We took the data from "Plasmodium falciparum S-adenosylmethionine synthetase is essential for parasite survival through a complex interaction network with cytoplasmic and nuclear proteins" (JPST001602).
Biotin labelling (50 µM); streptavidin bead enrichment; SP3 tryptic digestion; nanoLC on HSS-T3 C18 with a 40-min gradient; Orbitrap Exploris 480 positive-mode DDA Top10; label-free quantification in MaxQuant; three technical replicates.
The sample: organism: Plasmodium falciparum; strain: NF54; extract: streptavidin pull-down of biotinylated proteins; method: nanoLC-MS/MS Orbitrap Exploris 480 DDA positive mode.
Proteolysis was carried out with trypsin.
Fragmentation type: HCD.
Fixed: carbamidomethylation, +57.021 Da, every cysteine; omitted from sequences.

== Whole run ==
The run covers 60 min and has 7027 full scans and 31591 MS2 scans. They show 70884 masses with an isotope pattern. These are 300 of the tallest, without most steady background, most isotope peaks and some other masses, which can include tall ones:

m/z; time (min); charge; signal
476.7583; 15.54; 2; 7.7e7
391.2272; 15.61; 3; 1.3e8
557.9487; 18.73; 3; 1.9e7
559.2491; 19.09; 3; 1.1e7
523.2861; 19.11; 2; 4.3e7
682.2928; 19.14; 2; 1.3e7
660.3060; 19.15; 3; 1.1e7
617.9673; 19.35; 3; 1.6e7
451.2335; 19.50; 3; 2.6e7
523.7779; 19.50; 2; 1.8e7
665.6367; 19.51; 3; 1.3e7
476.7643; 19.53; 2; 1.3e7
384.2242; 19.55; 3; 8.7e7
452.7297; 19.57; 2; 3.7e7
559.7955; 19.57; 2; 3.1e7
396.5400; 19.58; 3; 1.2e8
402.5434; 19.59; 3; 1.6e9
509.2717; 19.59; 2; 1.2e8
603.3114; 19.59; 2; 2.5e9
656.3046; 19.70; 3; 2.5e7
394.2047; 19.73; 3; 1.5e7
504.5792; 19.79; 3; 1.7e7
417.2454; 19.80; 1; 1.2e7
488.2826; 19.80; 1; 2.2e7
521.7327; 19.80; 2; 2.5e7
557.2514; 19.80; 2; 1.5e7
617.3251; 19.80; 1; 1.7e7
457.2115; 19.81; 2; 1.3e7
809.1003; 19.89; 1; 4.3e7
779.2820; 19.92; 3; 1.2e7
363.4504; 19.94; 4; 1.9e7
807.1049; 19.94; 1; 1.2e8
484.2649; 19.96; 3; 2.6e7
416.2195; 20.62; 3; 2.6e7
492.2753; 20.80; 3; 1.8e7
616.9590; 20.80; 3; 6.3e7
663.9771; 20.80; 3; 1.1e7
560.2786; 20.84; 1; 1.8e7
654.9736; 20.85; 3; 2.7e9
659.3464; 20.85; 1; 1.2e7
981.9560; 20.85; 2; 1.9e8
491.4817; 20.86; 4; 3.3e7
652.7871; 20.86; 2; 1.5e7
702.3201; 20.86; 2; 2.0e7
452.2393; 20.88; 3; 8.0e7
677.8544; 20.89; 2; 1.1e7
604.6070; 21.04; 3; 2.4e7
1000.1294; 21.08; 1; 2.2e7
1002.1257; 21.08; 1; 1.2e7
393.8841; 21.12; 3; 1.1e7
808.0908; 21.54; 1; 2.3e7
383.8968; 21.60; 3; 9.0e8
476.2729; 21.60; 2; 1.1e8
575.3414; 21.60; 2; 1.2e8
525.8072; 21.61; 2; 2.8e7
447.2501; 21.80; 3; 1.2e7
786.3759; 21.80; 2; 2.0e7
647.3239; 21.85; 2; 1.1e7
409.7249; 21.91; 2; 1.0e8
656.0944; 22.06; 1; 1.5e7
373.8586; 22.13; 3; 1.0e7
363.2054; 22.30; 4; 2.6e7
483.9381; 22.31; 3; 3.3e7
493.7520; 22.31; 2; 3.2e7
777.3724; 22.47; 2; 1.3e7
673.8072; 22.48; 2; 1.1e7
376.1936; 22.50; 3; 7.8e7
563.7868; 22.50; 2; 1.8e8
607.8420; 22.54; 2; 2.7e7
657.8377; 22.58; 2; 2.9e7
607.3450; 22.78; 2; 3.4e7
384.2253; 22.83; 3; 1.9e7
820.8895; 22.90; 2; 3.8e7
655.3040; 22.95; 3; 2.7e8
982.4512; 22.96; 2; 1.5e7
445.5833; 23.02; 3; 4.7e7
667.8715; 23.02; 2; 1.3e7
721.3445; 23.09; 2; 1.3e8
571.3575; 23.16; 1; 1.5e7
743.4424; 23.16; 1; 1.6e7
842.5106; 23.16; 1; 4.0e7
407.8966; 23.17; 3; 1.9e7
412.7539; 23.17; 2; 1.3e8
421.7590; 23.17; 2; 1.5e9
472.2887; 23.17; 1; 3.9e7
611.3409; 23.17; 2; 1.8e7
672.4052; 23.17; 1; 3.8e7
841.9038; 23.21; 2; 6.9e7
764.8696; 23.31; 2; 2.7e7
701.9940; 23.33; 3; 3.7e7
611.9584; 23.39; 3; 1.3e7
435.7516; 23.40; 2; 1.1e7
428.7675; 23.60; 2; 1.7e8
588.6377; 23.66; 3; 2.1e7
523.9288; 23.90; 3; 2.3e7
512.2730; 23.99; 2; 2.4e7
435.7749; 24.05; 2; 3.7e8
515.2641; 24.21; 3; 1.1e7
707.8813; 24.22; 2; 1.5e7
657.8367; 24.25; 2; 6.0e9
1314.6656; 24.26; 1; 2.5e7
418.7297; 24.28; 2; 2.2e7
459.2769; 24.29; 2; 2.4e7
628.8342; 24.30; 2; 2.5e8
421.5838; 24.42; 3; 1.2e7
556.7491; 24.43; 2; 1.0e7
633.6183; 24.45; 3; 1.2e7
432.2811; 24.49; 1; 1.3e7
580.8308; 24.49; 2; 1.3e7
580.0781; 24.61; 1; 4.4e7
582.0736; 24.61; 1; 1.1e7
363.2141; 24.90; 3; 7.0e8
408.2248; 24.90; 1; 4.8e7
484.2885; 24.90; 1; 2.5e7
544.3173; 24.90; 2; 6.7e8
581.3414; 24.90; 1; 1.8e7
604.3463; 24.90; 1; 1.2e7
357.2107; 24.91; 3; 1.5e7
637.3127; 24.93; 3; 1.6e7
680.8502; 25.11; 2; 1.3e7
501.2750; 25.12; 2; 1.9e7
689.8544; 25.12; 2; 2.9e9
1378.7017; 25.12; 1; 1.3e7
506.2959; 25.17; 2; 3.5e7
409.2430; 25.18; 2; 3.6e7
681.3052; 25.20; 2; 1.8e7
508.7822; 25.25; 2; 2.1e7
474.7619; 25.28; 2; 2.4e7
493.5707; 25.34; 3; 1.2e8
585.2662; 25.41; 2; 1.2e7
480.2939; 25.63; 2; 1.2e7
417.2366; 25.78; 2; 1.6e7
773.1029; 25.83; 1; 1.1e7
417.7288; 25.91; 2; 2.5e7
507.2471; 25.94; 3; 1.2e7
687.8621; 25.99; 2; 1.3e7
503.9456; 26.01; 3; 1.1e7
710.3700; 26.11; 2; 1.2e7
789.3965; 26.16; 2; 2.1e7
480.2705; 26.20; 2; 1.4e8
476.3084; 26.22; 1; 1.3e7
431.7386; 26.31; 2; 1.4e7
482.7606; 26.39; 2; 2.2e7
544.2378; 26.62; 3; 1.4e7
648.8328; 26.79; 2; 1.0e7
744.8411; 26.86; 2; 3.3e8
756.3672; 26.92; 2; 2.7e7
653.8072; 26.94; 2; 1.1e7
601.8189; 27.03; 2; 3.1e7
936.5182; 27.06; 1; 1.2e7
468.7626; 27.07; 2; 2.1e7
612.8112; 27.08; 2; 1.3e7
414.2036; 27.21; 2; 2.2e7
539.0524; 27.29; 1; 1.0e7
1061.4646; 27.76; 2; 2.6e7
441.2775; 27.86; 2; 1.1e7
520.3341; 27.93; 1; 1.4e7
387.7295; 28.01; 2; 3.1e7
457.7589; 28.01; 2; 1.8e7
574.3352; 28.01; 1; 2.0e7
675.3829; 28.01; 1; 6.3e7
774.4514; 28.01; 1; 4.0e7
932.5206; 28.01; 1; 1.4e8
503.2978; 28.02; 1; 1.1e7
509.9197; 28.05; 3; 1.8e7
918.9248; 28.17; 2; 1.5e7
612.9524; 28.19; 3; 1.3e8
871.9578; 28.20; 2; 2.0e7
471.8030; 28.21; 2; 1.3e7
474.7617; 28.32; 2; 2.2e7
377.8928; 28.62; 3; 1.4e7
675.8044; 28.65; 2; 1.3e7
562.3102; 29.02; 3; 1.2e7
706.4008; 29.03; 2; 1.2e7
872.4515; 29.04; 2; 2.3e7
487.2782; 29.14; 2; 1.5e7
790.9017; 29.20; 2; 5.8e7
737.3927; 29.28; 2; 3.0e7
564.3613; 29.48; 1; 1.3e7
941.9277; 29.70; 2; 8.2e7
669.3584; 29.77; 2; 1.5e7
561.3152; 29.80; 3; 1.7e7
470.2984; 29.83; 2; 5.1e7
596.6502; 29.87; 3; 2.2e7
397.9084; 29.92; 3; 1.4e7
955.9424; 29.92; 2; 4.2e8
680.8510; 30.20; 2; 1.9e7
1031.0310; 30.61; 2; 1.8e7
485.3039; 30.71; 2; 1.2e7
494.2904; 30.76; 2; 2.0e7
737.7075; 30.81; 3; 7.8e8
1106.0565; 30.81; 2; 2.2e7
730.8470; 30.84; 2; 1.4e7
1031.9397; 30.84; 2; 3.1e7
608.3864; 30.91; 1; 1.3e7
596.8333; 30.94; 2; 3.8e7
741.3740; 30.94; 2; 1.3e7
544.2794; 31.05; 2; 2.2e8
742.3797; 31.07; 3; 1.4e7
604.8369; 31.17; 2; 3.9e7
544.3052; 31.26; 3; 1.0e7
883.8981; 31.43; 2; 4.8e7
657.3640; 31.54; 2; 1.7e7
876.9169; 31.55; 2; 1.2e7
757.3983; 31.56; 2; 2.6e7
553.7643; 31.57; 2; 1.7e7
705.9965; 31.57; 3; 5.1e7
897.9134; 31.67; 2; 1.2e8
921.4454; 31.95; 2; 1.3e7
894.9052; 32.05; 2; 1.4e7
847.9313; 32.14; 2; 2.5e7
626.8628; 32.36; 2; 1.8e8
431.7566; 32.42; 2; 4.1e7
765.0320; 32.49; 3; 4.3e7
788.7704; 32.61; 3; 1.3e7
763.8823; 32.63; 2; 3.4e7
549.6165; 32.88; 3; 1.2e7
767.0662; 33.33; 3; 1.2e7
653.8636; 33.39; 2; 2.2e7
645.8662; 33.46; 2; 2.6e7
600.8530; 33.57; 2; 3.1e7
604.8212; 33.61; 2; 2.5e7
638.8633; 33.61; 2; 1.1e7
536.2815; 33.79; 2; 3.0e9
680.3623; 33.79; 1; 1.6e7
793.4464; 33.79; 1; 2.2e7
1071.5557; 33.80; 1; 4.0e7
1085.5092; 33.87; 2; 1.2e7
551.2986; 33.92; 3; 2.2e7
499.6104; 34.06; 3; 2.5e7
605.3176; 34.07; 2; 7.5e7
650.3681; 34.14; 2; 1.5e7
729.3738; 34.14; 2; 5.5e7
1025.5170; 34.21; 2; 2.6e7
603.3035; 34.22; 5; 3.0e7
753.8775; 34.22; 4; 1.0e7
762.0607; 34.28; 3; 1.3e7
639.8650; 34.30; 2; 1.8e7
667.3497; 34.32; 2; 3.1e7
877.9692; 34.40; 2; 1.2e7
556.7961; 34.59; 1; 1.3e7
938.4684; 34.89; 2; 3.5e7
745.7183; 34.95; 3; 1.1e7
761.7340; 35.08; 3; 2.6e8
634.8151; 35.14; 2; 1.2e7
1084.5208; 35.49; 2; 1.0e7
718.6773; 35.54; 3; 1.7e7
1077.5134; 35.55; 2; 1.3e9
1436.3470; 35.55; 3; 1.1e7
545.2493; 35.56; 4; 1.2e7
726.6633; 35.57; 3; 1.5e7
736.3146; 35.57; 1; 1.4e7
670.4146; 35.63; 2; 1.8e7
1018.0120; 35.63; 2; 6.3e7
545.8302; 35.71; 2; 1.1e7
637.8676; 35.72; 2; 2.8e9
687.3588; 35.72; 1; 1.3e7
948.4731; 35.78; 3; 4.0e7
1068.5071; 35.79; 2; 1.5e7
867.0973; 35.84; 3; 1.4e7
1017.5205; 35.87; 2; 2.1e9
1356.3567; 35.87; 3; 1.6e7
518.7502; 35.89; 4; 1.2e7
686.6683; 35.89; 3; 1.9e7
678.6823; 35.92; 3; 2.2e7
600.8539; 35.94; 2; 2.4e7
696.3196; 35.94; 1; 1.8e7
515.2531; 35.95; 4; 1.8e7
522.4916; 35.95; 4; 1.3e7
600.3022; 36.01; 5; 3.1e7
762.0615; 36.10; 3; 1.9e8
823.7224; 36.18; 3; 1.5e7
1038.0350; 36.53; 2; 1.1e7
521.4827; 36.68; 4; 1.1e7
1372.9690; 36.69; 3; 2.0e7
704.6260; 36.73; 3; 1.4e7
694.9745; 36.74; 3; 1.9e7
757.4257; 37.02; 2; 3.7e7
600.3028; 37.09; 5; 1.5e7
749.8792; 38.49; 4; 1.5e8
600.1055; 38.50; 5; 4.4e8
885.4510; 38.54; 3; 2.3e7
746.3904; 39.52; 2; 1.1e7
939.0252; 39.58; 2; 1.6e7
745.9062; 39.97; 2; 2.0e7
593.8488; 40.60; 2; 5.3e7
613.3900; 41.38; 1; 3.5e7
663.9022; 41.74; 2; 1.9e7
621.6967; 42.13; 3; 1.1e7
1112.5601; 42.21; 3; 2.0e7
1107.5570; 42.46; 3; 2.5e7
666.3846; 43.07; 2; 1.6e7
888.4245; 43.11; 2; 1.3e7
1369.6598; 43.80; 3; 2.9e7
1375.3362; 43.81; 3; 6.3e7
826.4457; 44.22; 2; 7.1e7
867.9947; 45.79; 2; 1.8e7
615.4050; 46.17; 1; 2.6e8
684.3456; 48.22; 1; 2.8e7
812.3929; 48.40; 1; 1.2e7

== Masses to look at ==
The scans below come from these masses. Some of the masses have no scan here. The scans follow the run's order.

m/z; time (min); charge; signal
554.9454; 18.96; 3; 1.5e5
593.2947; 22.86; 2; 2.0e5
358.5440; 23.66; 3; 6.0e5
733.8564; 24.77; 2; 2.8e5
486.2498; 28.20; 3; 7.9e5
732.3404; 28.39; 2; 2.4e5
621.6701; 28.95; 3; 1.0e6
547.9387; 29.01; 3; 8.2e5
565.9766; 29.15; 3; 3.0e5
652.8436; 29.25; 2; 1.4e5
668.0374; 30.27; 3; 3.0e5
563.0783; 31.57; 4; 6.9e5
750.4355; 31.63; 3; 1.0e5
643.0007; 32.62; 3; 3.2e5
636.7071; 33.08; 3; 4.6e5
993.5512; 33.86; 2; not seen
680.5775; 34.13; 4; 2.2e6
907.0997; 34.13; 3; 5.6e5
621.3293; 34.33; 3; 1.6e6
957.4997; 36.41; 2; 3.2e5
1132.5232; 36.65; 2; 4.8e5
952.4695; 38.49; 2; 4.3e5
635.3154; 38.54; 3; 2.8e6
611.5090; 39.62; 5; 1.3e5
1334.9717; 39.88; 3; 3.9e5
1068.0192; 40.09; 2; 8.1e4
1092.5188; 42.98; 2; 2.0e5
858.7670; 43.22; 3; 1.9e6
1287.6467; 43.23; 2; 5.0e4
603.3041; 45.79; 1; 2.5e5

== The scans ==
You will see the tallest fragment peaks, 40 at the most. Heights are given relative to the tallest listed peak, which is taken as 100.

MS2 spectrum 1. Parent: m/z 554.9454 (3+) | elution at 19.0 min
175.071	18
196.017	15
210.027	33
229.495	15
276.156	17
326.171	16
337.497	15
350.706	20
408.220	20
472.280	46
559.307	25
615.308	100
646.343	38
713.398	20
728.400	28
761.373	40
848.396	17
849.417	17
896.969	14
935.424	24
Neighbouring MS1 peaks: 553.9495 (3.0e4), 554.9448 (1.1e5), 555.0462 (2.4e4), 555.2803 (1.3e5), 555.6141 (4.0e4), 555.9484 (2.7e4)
Identified fragments: 615.308 is b5+, 472.280 is y4+, 761.373 is y7+, 646.343 is y6+, 728.400 is b6+, 559.307 is y5+, 935.424 is y9+, 408.220 is b7++, 175.071 is internal SS, 276.156 is y2+, 848.396 is y8+, 326.171 is internal PVE
Peptide candidates:
1) TIREDISSDSSPVEK | 99%

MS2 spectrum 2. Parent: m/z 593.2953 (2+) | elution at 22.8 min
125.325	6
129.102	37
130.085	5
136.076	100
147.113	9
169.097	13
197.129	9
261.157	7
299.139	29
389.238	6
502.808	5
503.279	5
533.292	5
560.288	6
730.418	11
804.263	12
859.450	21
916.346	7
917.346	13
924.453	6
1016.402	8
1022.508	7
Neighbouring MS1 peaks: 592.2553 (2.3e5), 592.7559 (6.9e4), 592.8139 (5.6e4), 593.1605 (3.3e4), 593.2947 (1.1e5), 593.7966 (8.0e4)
Identified fragments: 136.076 is Y immonium, 129.102 is y1-H2O+, 299.139 is a2+, 859.450 is y7+, 730.418 is y6+, 147.113 is y1+, 1022.508 is y8+, 389.238 is y3+, 503.279 is y4+, 130.085 is y1-NH3+
Peptide candidates:
1) YYENINIEK | 99%

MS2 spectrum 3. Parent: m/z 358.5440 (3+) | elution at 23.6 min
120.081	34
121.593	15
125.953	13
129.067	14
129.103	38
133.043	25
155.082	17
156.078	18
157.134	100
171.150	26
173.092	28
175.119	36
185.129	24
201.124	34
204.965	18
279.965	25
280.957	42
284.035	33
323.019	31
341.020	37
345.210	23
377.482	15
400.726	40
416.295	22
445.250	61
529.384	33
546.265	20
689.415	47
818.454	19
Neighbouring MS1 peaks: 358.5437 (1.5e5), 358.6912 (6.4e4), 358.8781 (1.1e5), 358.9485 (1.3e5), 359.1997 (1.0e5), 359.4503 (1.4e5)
Identified fragments: 157.134 is a2+, 445.250 is y7++, 689.415 is y5+, 400.726 is y6-H2O++, 175.119 is y1+, 529.384 is y4+, 133.043 is C(cam) immonium, 185.129 is b2+, 345.210 is y5++, 416.295 is y3+, 818.454 is y6+
Peptide candidates:
1) ALAECLLKR | 99%

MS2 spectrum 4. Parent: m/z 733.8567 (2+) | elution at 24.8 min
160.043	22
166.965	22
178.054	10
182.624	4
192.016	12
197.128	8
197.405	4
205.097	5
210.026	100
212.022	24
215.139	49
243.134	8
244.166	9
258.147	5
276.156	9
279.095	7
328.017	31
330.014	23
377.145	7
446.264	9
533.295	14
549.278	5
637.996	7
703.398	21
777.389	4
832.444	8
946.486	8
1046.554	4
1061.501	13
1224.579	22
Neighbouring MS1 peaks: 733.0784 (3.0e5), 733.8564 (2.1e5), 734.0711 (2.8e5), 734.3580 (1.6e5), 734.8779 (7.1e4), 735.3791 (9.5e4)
Identified fragments: 215.139 is a2+, 1224.579 is y11+, 703.398 is y7+, 533.295 is y5+, 1061.501 is y10+, 276.156 is y2+, 446.264 is y4+, 243.134 is b2+, 946.486 is y9+, 832.444 is y8+, 258.147 is y2-H2O+
Peptide candidates:
1) EIYDNEGISGIEK | 99%

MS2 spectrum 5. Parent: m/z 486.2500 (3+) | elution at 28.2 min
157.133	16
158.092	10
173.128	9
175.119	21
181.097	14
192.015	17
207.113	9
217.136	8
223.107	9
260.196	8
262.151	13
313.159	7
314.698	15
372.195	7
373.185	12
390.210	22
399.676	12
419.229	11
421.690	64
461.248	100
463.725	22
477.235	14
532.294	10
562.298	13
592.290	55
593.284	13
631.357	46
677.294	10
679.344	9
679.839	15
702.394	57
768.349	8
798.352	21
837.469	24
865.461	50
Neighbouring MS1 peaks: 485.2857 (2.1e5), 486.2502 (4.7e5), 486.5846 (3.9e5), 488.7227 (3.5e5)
Identified fragments: 461.248 is y4+, 702.394 is b6+, 592.290 is y5+, 865.461 is b7+, 631.357 is b5+, 390.210 is y3+, 175.119 is y1+, 262.151 is y2+, 373.185 is y3-NH3+, 158.092 is y1-NH3+, 679.344 is y11++, 372.195 is y3-H2O+
Peptide candidates:
1) VFRIDAYMAQSR | 99%

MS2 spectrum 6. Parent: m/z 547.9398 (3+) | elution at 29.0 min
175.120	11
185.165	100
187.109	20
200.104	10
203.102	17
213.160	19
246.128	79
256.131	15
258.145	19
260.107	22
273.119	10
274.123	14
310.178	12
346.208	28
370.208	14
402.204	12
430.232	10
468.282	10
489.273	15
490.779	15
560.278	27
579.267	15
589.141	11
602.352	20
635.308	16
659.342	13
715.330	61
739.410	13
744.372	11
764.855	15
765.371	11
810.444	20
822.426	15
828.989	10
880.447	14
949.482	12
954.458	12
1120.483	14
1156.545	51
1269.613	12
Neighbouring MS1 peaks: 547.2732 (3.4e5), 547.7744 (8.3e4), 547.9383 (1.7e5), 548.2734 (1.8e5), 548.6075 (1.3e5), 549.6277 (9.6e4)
Identified fragments: 185.165 is a2+, 715.330 is y11++, 1156.545 is y9+, 213.160 is b2+, 635.308 is y10++, 764.855 is y12++, 310.178 is y2+, 1269.613 is y10+, 954.458 is y7+
Peptide candidates:
1) IVCLSDEVREMYK | 99%

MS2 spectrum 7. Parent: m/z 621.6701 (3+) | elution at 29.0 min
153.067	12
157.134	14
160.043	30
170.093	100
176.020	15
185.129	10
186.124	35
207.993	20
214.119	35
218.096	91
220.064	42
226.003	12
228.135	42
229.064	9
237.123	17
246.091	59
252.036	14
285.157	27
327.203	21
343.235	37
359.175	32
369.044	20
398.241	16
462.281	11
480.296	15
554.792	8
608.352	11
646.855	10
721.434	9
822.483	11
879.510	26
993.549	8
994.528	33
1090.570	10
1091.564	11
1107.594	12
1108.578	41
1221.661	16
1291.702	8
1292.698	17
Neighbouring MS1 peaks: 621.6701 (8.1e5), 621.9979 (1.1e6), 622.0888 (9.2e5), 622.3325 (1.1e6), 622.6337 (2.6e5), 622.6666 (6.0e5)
Identified fragments: nothing assigned
Peptide candidates: no peptide assigned

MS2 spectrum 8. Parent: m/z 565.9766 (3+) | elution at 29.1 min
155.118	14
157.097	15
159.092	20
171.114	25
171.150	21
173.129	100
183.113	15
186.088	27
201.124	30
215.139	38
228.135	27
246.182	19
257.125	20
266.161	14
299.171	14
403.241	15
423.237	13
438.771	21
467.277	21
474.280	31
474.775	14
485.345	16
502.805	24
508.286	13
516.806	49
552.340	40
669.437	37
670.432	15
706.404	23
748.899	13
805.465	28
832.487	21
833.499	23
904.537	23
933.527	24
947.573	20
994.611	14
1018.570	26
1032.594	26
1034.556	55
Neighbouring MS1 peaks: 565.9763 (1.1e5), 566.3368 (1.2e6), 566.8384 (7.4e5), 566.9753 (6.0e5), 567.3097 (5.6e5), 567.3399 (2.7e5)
Identified fragments: 173.129 is a2+, 669.437 is y6+, 201.124 is b2+, 1018.570 is y8+, 832.487 is y7+, 159.092 is W immonium, 485.345 is y4+, 183.113 is b2-H2O+
Peptide candidates:
1) TVVTNYWYPSPIKK | 90%

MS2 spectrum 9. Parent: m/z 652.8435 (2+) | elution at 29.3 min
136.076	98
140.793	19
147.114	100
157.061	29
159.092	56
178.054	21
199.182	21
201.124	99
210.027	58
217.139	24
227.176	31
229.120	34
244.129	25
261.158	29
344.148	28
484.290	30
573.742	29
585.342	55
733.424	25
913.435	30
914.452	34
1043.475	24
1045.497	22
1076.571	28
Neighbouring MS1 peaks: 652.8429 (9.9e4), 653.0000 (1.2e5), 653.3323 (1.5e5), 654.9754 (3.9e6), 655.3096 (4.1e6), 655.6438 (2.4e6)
Identified fragments: 147.114 is y1+, 201.124 is a2+, 914.452 is b8+, 229.120 is b2+, 1076.571 is y9+, 344.148 is b3+, 1045.497 is b9+
Peptide candidates:
1) DLDEVKDVMLK | 99%

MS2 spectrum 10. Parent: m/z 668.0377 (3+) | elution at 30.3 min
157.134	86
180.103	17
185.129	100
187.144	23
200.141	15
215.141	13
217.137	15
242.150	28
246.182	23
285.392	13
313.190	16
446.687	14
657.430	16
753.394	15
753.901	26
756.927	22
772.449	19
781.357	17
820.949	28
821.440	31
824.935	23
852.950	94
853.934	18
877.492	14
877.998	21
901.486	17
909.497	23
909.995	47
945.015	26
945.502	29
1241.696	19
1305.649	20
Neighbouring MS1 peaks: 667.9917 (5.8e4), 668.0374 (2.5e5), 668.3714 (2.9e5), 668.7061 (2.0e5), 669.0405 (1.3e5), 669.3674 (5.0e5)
Identified fragments: 185.129 is b2+, 852.950 is y16++, 157.134 is a2+, 909.995 is y17++ 13C, 820.949 is y16-CH4SO++, 242.150 is internal QI, 753.901 is y13++ 13C, 945.015 is y18++, 909.497 is y17++, 246.182 is y2+, 877.998 is y17-CH4SO++ 13C, 1305.649 is y11+, 772.449 is y7+, 901.486 is y8+, 657.430 is y6+, 313.190 is internal AIGA, 753.394 is y13++, 877.492 is y17-CH4SO++
Peptide candidates:
1) IAIGAASIM[+15.9949]EKEDIGQIVK | 99%

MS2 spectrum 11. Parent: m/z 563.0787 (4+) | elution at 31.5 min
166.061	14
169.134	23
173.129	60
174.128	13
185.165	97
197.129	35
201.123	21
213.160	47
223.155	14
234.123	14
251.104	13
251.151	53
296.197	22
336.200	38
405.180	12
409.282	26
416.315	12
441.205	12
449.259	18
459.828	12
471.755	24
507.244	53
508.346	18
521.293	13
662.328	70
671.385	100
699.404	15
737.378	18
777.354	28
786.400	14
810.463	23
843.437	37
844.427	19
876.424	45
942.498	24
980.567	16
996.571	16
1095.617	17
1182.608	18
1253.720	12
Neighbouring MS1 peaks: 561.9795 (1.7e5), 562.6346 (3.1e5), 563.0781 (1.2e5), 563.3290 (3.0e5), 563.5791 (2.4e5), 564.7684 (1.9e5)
Identified fragments: 671.385 is y6+, 173.129 is a2+, 336.200 is y6++, 843.437 is y8+, 409.282 is internal PVVL, 942.498 is y9+, 471.755 is y9++, 296.197 is internal PVV, 201.123 is b2+, 449.259 is b8++, 508.346 is internal PVVLV, 996.571 is b9+, 699.404 is b6+, 786.400 is y7+, 521.293 is y10++, 1253.720 is y12+
Peptide candidates:
1) ISKEQITPVVLVVGDPGRVDK | 90%

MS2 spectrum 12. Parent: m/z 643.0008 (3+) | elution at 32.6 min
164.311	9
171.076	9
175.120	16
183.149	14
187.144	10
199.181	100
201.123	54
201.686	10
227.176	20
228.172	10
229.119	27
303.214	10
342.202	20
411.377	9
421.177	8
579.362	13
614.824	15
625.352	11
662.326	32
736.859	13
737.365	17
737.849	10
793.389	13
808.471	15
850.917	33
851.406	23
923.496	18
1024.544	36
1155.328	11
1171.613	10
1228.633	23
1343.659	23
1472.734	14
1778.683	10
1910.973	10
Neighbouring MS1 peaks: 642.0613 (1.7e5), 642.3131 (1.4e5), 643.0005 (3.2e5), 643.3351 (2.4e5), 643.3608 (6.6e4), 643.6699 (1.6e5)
Identified fragments: 199.181 is a2+, 201.123 is internal ID-CO, 1024.544 is y8+, 850.917 is y14++, 229.119 is internal ID, 1343.659 is y11+, 1228.633 is y10+, 227.176 is b2+, 342.202 is b3+, 923.496 is y7+, 737.365 is y12++ 13C, 614.824 is y10++, 808.471 is y6+, 793.389 is y13++, 579.362 is y4+, 736.859 is y12++, 303.214 is y2+, 1171.613 is y9+
Peptide candidates:
1) LIDLEDGFTDTQYIRK | 99%

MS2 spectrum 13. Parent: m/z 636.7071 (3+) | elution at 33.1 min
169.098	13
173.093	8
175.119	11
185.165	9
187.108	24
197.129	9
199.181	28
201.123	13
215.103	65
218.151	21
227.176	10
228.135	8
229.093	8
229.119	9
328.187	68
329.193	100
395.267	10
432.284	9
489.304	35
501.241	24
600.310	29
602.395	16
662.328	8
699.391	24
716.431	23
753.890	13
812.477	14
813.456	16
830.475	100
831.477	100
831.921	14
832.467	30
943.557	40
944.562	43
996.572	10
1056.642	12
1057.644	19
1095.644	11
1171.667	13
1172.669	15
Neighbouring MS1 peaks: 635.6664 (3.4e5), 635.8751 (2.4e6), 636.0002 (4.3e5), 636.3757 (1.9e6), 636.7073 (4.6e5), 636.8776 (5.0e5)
Identified fragments: 329.193 is y3+, 600.310 is y6+, 501.241 is y5+, 201.123 is b2+, 1095.644 is b10+, 175.119 is y1+, 996.572 is b9+
Peptide candidates:
1) ISKEQITPVVLVVGDPGR at M+1 | 90%

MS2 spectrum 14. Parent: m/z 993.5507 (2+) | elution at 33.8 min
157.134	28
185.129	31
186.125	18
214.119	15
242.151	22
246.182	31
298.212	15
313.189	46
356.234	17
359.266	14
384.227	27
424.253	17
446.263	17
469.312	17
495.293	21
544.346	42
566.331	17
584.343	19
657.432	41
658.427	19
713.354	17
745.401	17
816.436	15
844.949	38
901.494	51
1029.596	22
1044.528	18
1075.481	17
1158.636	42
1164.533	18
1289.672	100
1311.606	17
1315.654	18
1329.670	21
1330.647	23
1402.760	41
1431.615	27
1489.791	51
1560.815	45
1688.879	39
Relative to scan 10, this peptide measures about 16.00 Da lighter. The peaks in common include scan 10's b2+, y2+, y6+ and y8+. Shifted by that mass, divided by the ion's charge: that scan's y11+ to 1289.672, y13++ to 745.401, y16++ to 844.949.
Identified fragments: 1289.672 is y11+, 1489.791 is y13+, 901.494 is y8+, 313.189 is internal AIGA, 1560.815 is y14+, 544.346 is y5+, 1158.636 is y10+, 657.432 is y6+, 1402.760 is y12+, 1688.879 is y16+, 844.949 is y16++, 246.182 is y2+, 185.129 is b2+, 157.134 is a2+, 242.151 is internal QI, 1029.596 is y9+, 1329.670 is b13+, 584.343 is b7+, 566.331 is b7-H2O+, 469.312 is y4-H2O+, 745.401 is y13++, 298.212 is b3+, 816.436 is y15++, 359.266 is y3+
Peptide candidates:
1) IAIGAASIMEKEDIGQIVK | 99%

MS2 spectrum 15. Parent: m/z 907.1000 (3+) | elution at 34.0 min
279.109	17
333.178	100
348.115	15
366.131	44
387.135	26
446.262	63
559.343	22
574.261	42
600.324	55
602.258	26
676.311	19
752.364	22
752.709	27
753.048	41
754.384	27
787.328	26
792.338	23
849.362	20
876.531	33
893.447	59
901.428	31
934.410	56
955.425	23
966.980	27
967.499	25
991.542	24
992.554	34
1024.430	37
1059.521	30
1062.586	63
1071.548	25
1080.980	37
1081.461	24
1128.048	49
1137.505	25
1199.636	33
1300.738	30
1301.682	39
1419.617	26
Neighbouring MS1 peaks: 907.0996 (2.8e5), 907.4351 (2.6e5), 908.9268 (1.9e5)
Identified fragments: 333.178 is y3+, 1062.586 is y10+, 446.262 is y4+, 893.447 is y16++, 934.410 is b8+, 600.324 is y11++, 1128.048 is y20++, 366.131 is b3+, 574.261 is a5+, 1080.980 is b19++, 1024.430 is b18++, 1199.636 is y11+, 876.531 is y8+, 901.428 is parent-NH3+++, 1059.521 is y19++, 966.980 is y17++, 1419.617 is b12+, 787.328 is b7+, 387.135 is internal PCE, 602.258 is b5+, 1137.505 is b20++, 991.542 is y9+, 559.343 is y5+, 348.115 is b3-H2O+
Peptide candidates:
1) YDSVHGQFPCEVTHADGFLLIGEK | 99%

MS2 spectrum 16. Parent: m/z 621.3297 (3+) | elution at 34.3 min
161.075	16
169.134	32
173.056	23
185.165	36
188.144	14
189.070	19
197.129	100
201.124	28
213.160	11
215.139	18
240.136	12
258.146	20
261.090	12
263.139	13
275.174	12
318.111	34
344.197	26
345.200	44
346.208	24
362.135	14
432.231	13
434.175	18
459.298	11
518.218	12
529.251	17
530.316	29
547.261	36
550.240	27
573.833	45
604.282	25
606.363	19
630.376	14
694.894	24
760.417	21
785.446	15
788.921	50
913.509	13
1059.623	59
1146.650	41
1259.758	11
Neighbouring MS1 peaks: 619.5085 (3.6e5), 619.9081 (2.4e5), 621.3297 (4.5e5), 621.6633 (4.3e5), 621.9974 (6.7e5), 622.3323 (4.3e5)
Identified fragments: 1059.623 is y9+, 788.921 is y14++, 573.833 is y10++, 1146.650 is y10+, 318.111 is internal GME, 530.316 is y9++, 201.124 is internal IS, 694.894 is y12++, 346.208 is y3+, 173.056 is b2+, 760.417 is y13++, 258.146 is a3+, 606.363 is y5+, 189.070 is internal GM, 161.075 is internal GM-CO, 630.376 is y11++, 275.174 is y2+, 261.090 is internal ME, 1259.758 is y11+, 459.298 is y4+
Peptide candidates:
1) GDLGMEISPEKVFLAQK | 99%

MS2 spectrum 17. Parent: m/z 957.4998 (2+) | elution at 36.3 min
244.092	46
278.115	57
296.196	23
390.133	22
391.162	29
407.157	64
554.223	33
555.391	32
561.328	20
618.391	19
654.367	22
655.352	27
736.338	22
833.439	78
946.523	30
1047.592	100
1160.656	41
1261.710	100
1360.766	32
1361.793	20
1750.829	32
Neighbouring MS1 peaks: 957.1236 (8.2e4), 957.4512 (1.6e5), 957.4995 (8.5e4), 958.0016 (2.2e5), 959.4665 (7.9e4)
Identified fragments: 1261.710 is y12+, 833.439 is y8+, 407.157 is b3+, 278.115 is b2+, 244.092 is internal NE, 1160.656 is y11+, 554.223 is b4+, 1360.766 is y13+, 946.523 is y9+, 391.162 is internal NEF, 736.338 is b6-H2O+, 390.133 is b3-NH3+, 561.328 is y5+
Peptide candidates:
1) YNEFVTITLGSQVDISK | 99%

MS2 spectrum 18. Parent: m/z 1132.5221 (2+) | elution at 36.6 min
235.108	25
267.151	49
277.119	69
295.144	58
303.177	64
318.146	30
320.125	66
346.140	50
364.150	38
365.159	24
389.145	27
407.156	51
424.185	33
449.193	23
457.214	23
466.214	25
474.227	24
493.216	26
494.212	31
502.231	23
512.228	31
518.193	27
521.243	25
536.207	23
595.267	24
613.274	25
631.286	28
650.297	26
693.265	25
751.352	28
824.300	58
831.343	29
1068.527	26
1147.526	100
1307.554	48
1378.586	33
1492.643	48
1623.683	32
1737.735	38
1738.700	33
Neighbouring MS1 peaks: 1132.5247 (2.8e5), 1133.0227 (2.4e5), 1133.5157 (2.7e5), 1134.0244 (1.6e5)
Identified fragments: 1147.526 is y9+, 303.177 is y2+, 824.300 is y6+, 1492.643 is y12+, 1307.554 is y10+, 1737.735 is y14+, 1378.586 is y11+, 1623.683 is y13+, 693.265 is y5+
Peptide candidates:
1) VGSGLLNMNACPLIMCDDQR | 90%

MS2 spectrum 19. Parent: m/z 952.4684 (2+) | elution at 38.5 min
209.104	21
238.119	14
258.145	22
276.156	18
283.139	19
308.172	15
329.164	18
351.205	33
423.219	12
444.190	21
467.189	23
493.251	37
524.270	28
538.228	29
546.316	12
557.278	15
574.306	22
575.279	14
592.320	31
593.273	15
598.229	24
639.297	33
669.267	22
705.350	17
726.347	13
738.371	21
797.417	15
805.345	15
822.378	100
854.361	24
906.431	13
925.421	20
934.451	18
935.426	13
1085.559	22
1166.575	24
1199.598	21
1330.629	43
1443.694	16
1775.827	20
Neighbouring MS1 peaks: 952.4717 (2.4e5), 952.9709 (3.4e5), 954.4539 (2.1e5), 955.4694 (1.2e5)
Identified fragments: 1330.629 is y11+, 639.297 is y5+, 524.270 is y4+, 1166.575 is b10+, 258.145 is y2-H2O+, 1085.559 is y9+, 574.306 is b5+, 738.371 is y6+, 1199.598 is y10+, 444.190 is b4-NH3+, 1775.827 is y15+, 276.156 is y2+, 329.164 is b3-H2O+, 705.350 is b6+, 1443.694 is y12+, 557.278 is b5-NH3+, 575.279 is b10-NH3++, 906.431 is b8+, 423.219 is y3+
Peptide candidates:
1) KSMNIMNSFLVDTFEK | 99%

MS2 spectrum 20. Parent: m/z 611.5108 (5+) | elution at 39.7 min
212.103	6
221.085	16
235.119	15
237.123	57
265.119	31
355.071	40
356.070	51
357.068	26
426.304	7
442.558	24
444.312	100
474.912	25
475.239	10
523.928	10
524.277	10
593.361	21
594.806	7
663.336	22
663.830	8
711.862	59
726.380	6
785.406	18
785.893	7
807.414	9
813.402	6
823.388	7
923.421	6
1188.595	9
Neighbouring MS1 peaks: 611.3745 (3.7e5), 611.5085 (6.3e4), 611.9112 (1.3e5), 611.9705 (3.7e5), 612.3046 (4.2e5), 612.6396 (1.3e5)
Identified fragments: nothing assigned
Peptide candidates: no confident match

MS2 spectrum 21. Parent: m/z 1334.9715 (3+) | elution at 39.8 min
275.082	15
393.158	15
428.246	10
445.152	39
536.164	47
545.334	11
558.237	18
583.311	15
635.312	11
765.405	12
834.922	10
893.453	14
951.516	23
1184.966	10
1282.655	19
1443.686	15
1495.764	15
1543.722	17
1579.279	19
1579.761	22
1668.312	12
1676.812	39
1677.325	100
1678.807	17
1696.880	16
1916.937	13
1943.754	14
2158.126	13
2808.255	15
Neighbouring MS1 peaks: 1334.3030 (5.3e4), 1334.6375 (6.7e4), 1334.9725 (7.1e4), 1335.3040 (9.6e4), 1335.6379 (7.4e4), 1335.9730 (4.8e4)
Identified fragments: 1677.325 is y31++, 536.164 is b4+, 951.516 is y9+, 1579.279 is y29++, 1282.655 is y12+, 1543.722 is y28++, 1678.807 is y16-H2O+, 583.311 is internal PVASLD, 275.082 is internal CN, 1443.686 is y26++, 1916.937 is y18+, 2158.126 is y20+, 765.405 is y7+, 1668.312 is y31-H2O++, 545.334 is y5+
Peptide candidates:
1) TCNCIPVASLDYFTSDKLGYAEN[+0.9840]VTTESVGYGEIVK at M+1 | 55%
2) TCNCIPVASLDYFTSDKLGYAENVTTESVGYGEIVK at M+2 | 30%
The 1 Da shift has two readings: isotope or deamidation.

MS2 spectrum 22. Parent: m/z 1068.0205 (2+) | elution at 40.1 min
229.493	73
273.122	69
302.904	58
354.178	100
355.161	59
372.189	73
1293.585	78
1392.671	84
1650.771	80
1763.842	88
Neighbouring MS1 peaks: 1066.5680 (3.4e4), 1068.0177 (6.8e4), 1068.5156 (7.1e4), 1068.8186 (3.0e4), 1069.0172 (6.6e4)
Identified fragments: 354.178 is b4-H2O+, 1763.842 is y15+, 1392.671 is y12+, 1650.771 is y14+, 1293.585 is y11+, 372.189 is b4+, 273.122 is b3+, 355.161 is b4-NH3+
Peptide candidates:
1) QGSVIEEVVEEEISTTEEK | 90%

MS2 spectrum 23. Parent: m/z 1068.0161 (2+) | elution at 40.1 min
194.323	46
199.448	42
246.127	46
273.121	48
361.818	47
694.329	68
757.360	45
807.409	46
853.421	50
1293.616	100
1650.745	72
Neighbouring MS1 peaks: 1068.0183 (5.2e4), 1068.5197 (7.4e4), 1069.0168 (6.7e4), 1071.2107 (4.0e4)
Identified fragments: 1293.616 is y11+, 1650.745 is y14+, 694.329 is y6+, 273.121 is b3+, 807.409 is y7+
Peptide candidates:
1) QGSVIEEVVEEEISTTEEK | 90%

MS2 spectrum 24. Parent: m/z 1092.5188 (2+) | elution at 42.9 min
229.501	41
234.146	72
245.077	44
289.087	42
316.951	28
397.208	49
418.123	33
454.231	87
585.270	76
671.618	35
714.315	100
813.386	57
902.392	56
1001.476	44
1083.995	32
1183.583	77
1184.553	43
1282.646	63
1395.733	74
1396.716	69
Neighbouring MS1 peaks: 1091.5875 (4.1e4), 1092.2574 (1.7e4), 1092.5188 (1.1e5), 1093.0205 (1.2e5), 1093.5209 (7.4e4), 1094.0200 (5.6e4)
Identified fragments: 714.315 is y6+, 454.231 is y4+, 1183.583 is y10+, 585.270 is y5+, 1395.733 is y12+, 234.146 is y2+, 1282.646 is y11+, 813.386 is y7+, 902.392 is b7+, 397.208 is y3+, 245.077 is internal DE, 1001.476 is b8+, 289.087 is b2+, 418.123 is b3+, 1083.995 is parent-NH3++
Peptide candidates:
1) [+42.0106]-MDEENKLVEQLVEMGYSK | 99%

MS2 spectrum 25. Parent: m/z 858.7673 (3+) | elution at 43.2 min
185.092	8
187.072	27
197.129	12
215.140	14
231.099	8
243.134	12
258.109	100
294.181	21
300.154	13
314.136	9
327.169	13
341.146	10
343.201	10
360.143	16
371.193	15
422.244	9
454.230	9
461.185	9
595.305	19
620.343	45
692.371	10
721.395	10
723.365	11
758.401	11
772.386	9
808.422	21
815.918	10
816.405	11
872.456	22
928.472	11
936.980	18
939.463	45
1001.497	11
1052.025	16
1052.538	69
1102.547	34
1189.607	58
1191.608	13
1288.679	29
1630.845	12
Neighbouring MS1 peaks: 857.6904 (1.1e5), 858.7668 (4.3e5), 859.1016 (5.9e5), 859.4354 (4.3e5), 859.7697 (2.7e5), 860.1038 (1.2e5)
Identified fragments: 258.109 is b3+, 1052.538 is y9+, 1189.607 is y10+, 620.343 is y5+, 939.463 is y8+, 1102.547 is y19++, 1288.679 is y11+, 187.072 is internal GE, 872.456 is y15++, 294.181 is y2+, 808.422 is y7+, 595.305 is y10++, 936.980 is y16++, 360.143 is internal TEE, 1052.025 is y18++, 371.193 is b4+, 215.140 is internal LT, 300.154 is internal GEL, 327.169 is internal PTQ, 1630.845 is y14+, 197.129 is internal LT-H2O, 243.134 is internal EL, 1001.497 is y17++, 758.401 is y13++, 928.472 is y16-NH3++, 692.371 is y12-H2O++, 343.201 is a4+, 721.395 is y6+, 815.918 is y14++, 454.230 is b5-H2O+, 461.185 is internal TTEE, 422.244 is y3+, 231.099 is internal TE
Peptide candidates:
1) AGELTTEEIDNIVHIMSTPTQFK | 99%

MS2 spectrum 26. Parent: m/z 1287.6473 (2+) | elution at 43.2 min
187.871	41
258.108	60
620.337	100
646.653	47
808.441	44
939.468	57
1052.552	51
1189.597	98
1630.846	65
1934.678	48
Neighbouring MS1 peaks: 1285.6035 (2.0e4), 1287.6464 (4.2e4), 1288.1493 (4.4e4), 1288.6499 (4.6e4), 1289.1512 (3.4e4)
The same neutral mass as scan 25, in a different charge state and at about the same time. Shared peaks include that scan's b3+, y5+, y8+, y9+, y10+ and y14+.
Identified fragments: 620.337 is y5+, 1189.597 is y10+, 1630.846 is y14+, 258.108 is b3+, 939.468 is y8+, 1052.552 is y9+
Peptide candidates:
1) AGELTTEEIDNIVHIMSTPTQFK | 90%

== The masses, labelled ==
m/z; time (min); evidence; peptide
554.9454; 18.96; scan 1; TIREDISSDSSPVEK
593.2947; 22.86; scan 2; YYENINIEK
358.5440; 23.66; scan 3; ALAECLLKR
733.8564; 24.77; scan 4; EIYDNEGISGIEK
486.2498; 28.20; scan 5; VFRIDAYMAQSR
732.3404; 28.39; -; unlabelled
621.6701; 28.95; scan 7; unlabelled
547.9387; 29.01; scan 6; IVCLSDEVREMYK
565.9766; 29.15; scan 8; TVVTNYWYPSPIKK
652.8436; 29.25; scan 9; DLDEVKDVMLK
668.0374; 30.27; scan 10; IAIGAASIM[+15.9949]EKEDIGQIVK
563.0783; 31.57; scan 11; ISKEQITPVVLVVGDPGRVDK
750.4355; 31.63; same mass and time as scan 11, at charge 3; ISKEQITPVVLVVGDPGRVDK
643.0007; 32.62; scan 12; LIDLEDGFTDTQYIRK
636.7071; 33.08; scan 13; ISKEQITPVVLVVGDPGR at M+1
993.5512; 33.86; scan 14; IAIGAASIMEKEDIGQIVK
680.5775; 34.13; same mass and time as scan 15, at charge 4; YDSVHGQFPCEVTHADGFLLIGEK
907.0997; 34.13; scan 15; YDSVHGQFPCEVTHADGFLLIGEK
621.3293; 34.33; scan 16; GDLGMEISPEKVFLAQK
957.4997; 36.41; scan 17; YNEFVTITLGSQVDISK
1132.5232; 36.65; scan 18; VGSGLLNMNACPLIMCDDQR
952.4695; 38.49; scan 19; KSMNIMNSFLVDTFEK
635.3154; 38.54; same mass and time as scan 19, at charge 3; KSMNIMNSFLVDTFEK
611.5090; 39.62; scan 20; unlabelled
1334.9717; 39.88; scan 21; TCNCIPVASLDYFTSDKLGYAEN[+0.9840]VTTESVGYGEIVK at M+1 (uncertain)
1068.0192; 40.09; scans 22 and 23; QGSVIEEVVEEEISTTEEK
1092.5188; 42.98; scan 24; [+42.0106]-MDEENKLVEQLVEMGYSK
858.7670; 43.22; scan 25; AGELTTEEIDNIVHIMSTPTQFK
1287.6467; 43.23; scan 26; AGELTTEEIDNIVHIMSTPTQFK
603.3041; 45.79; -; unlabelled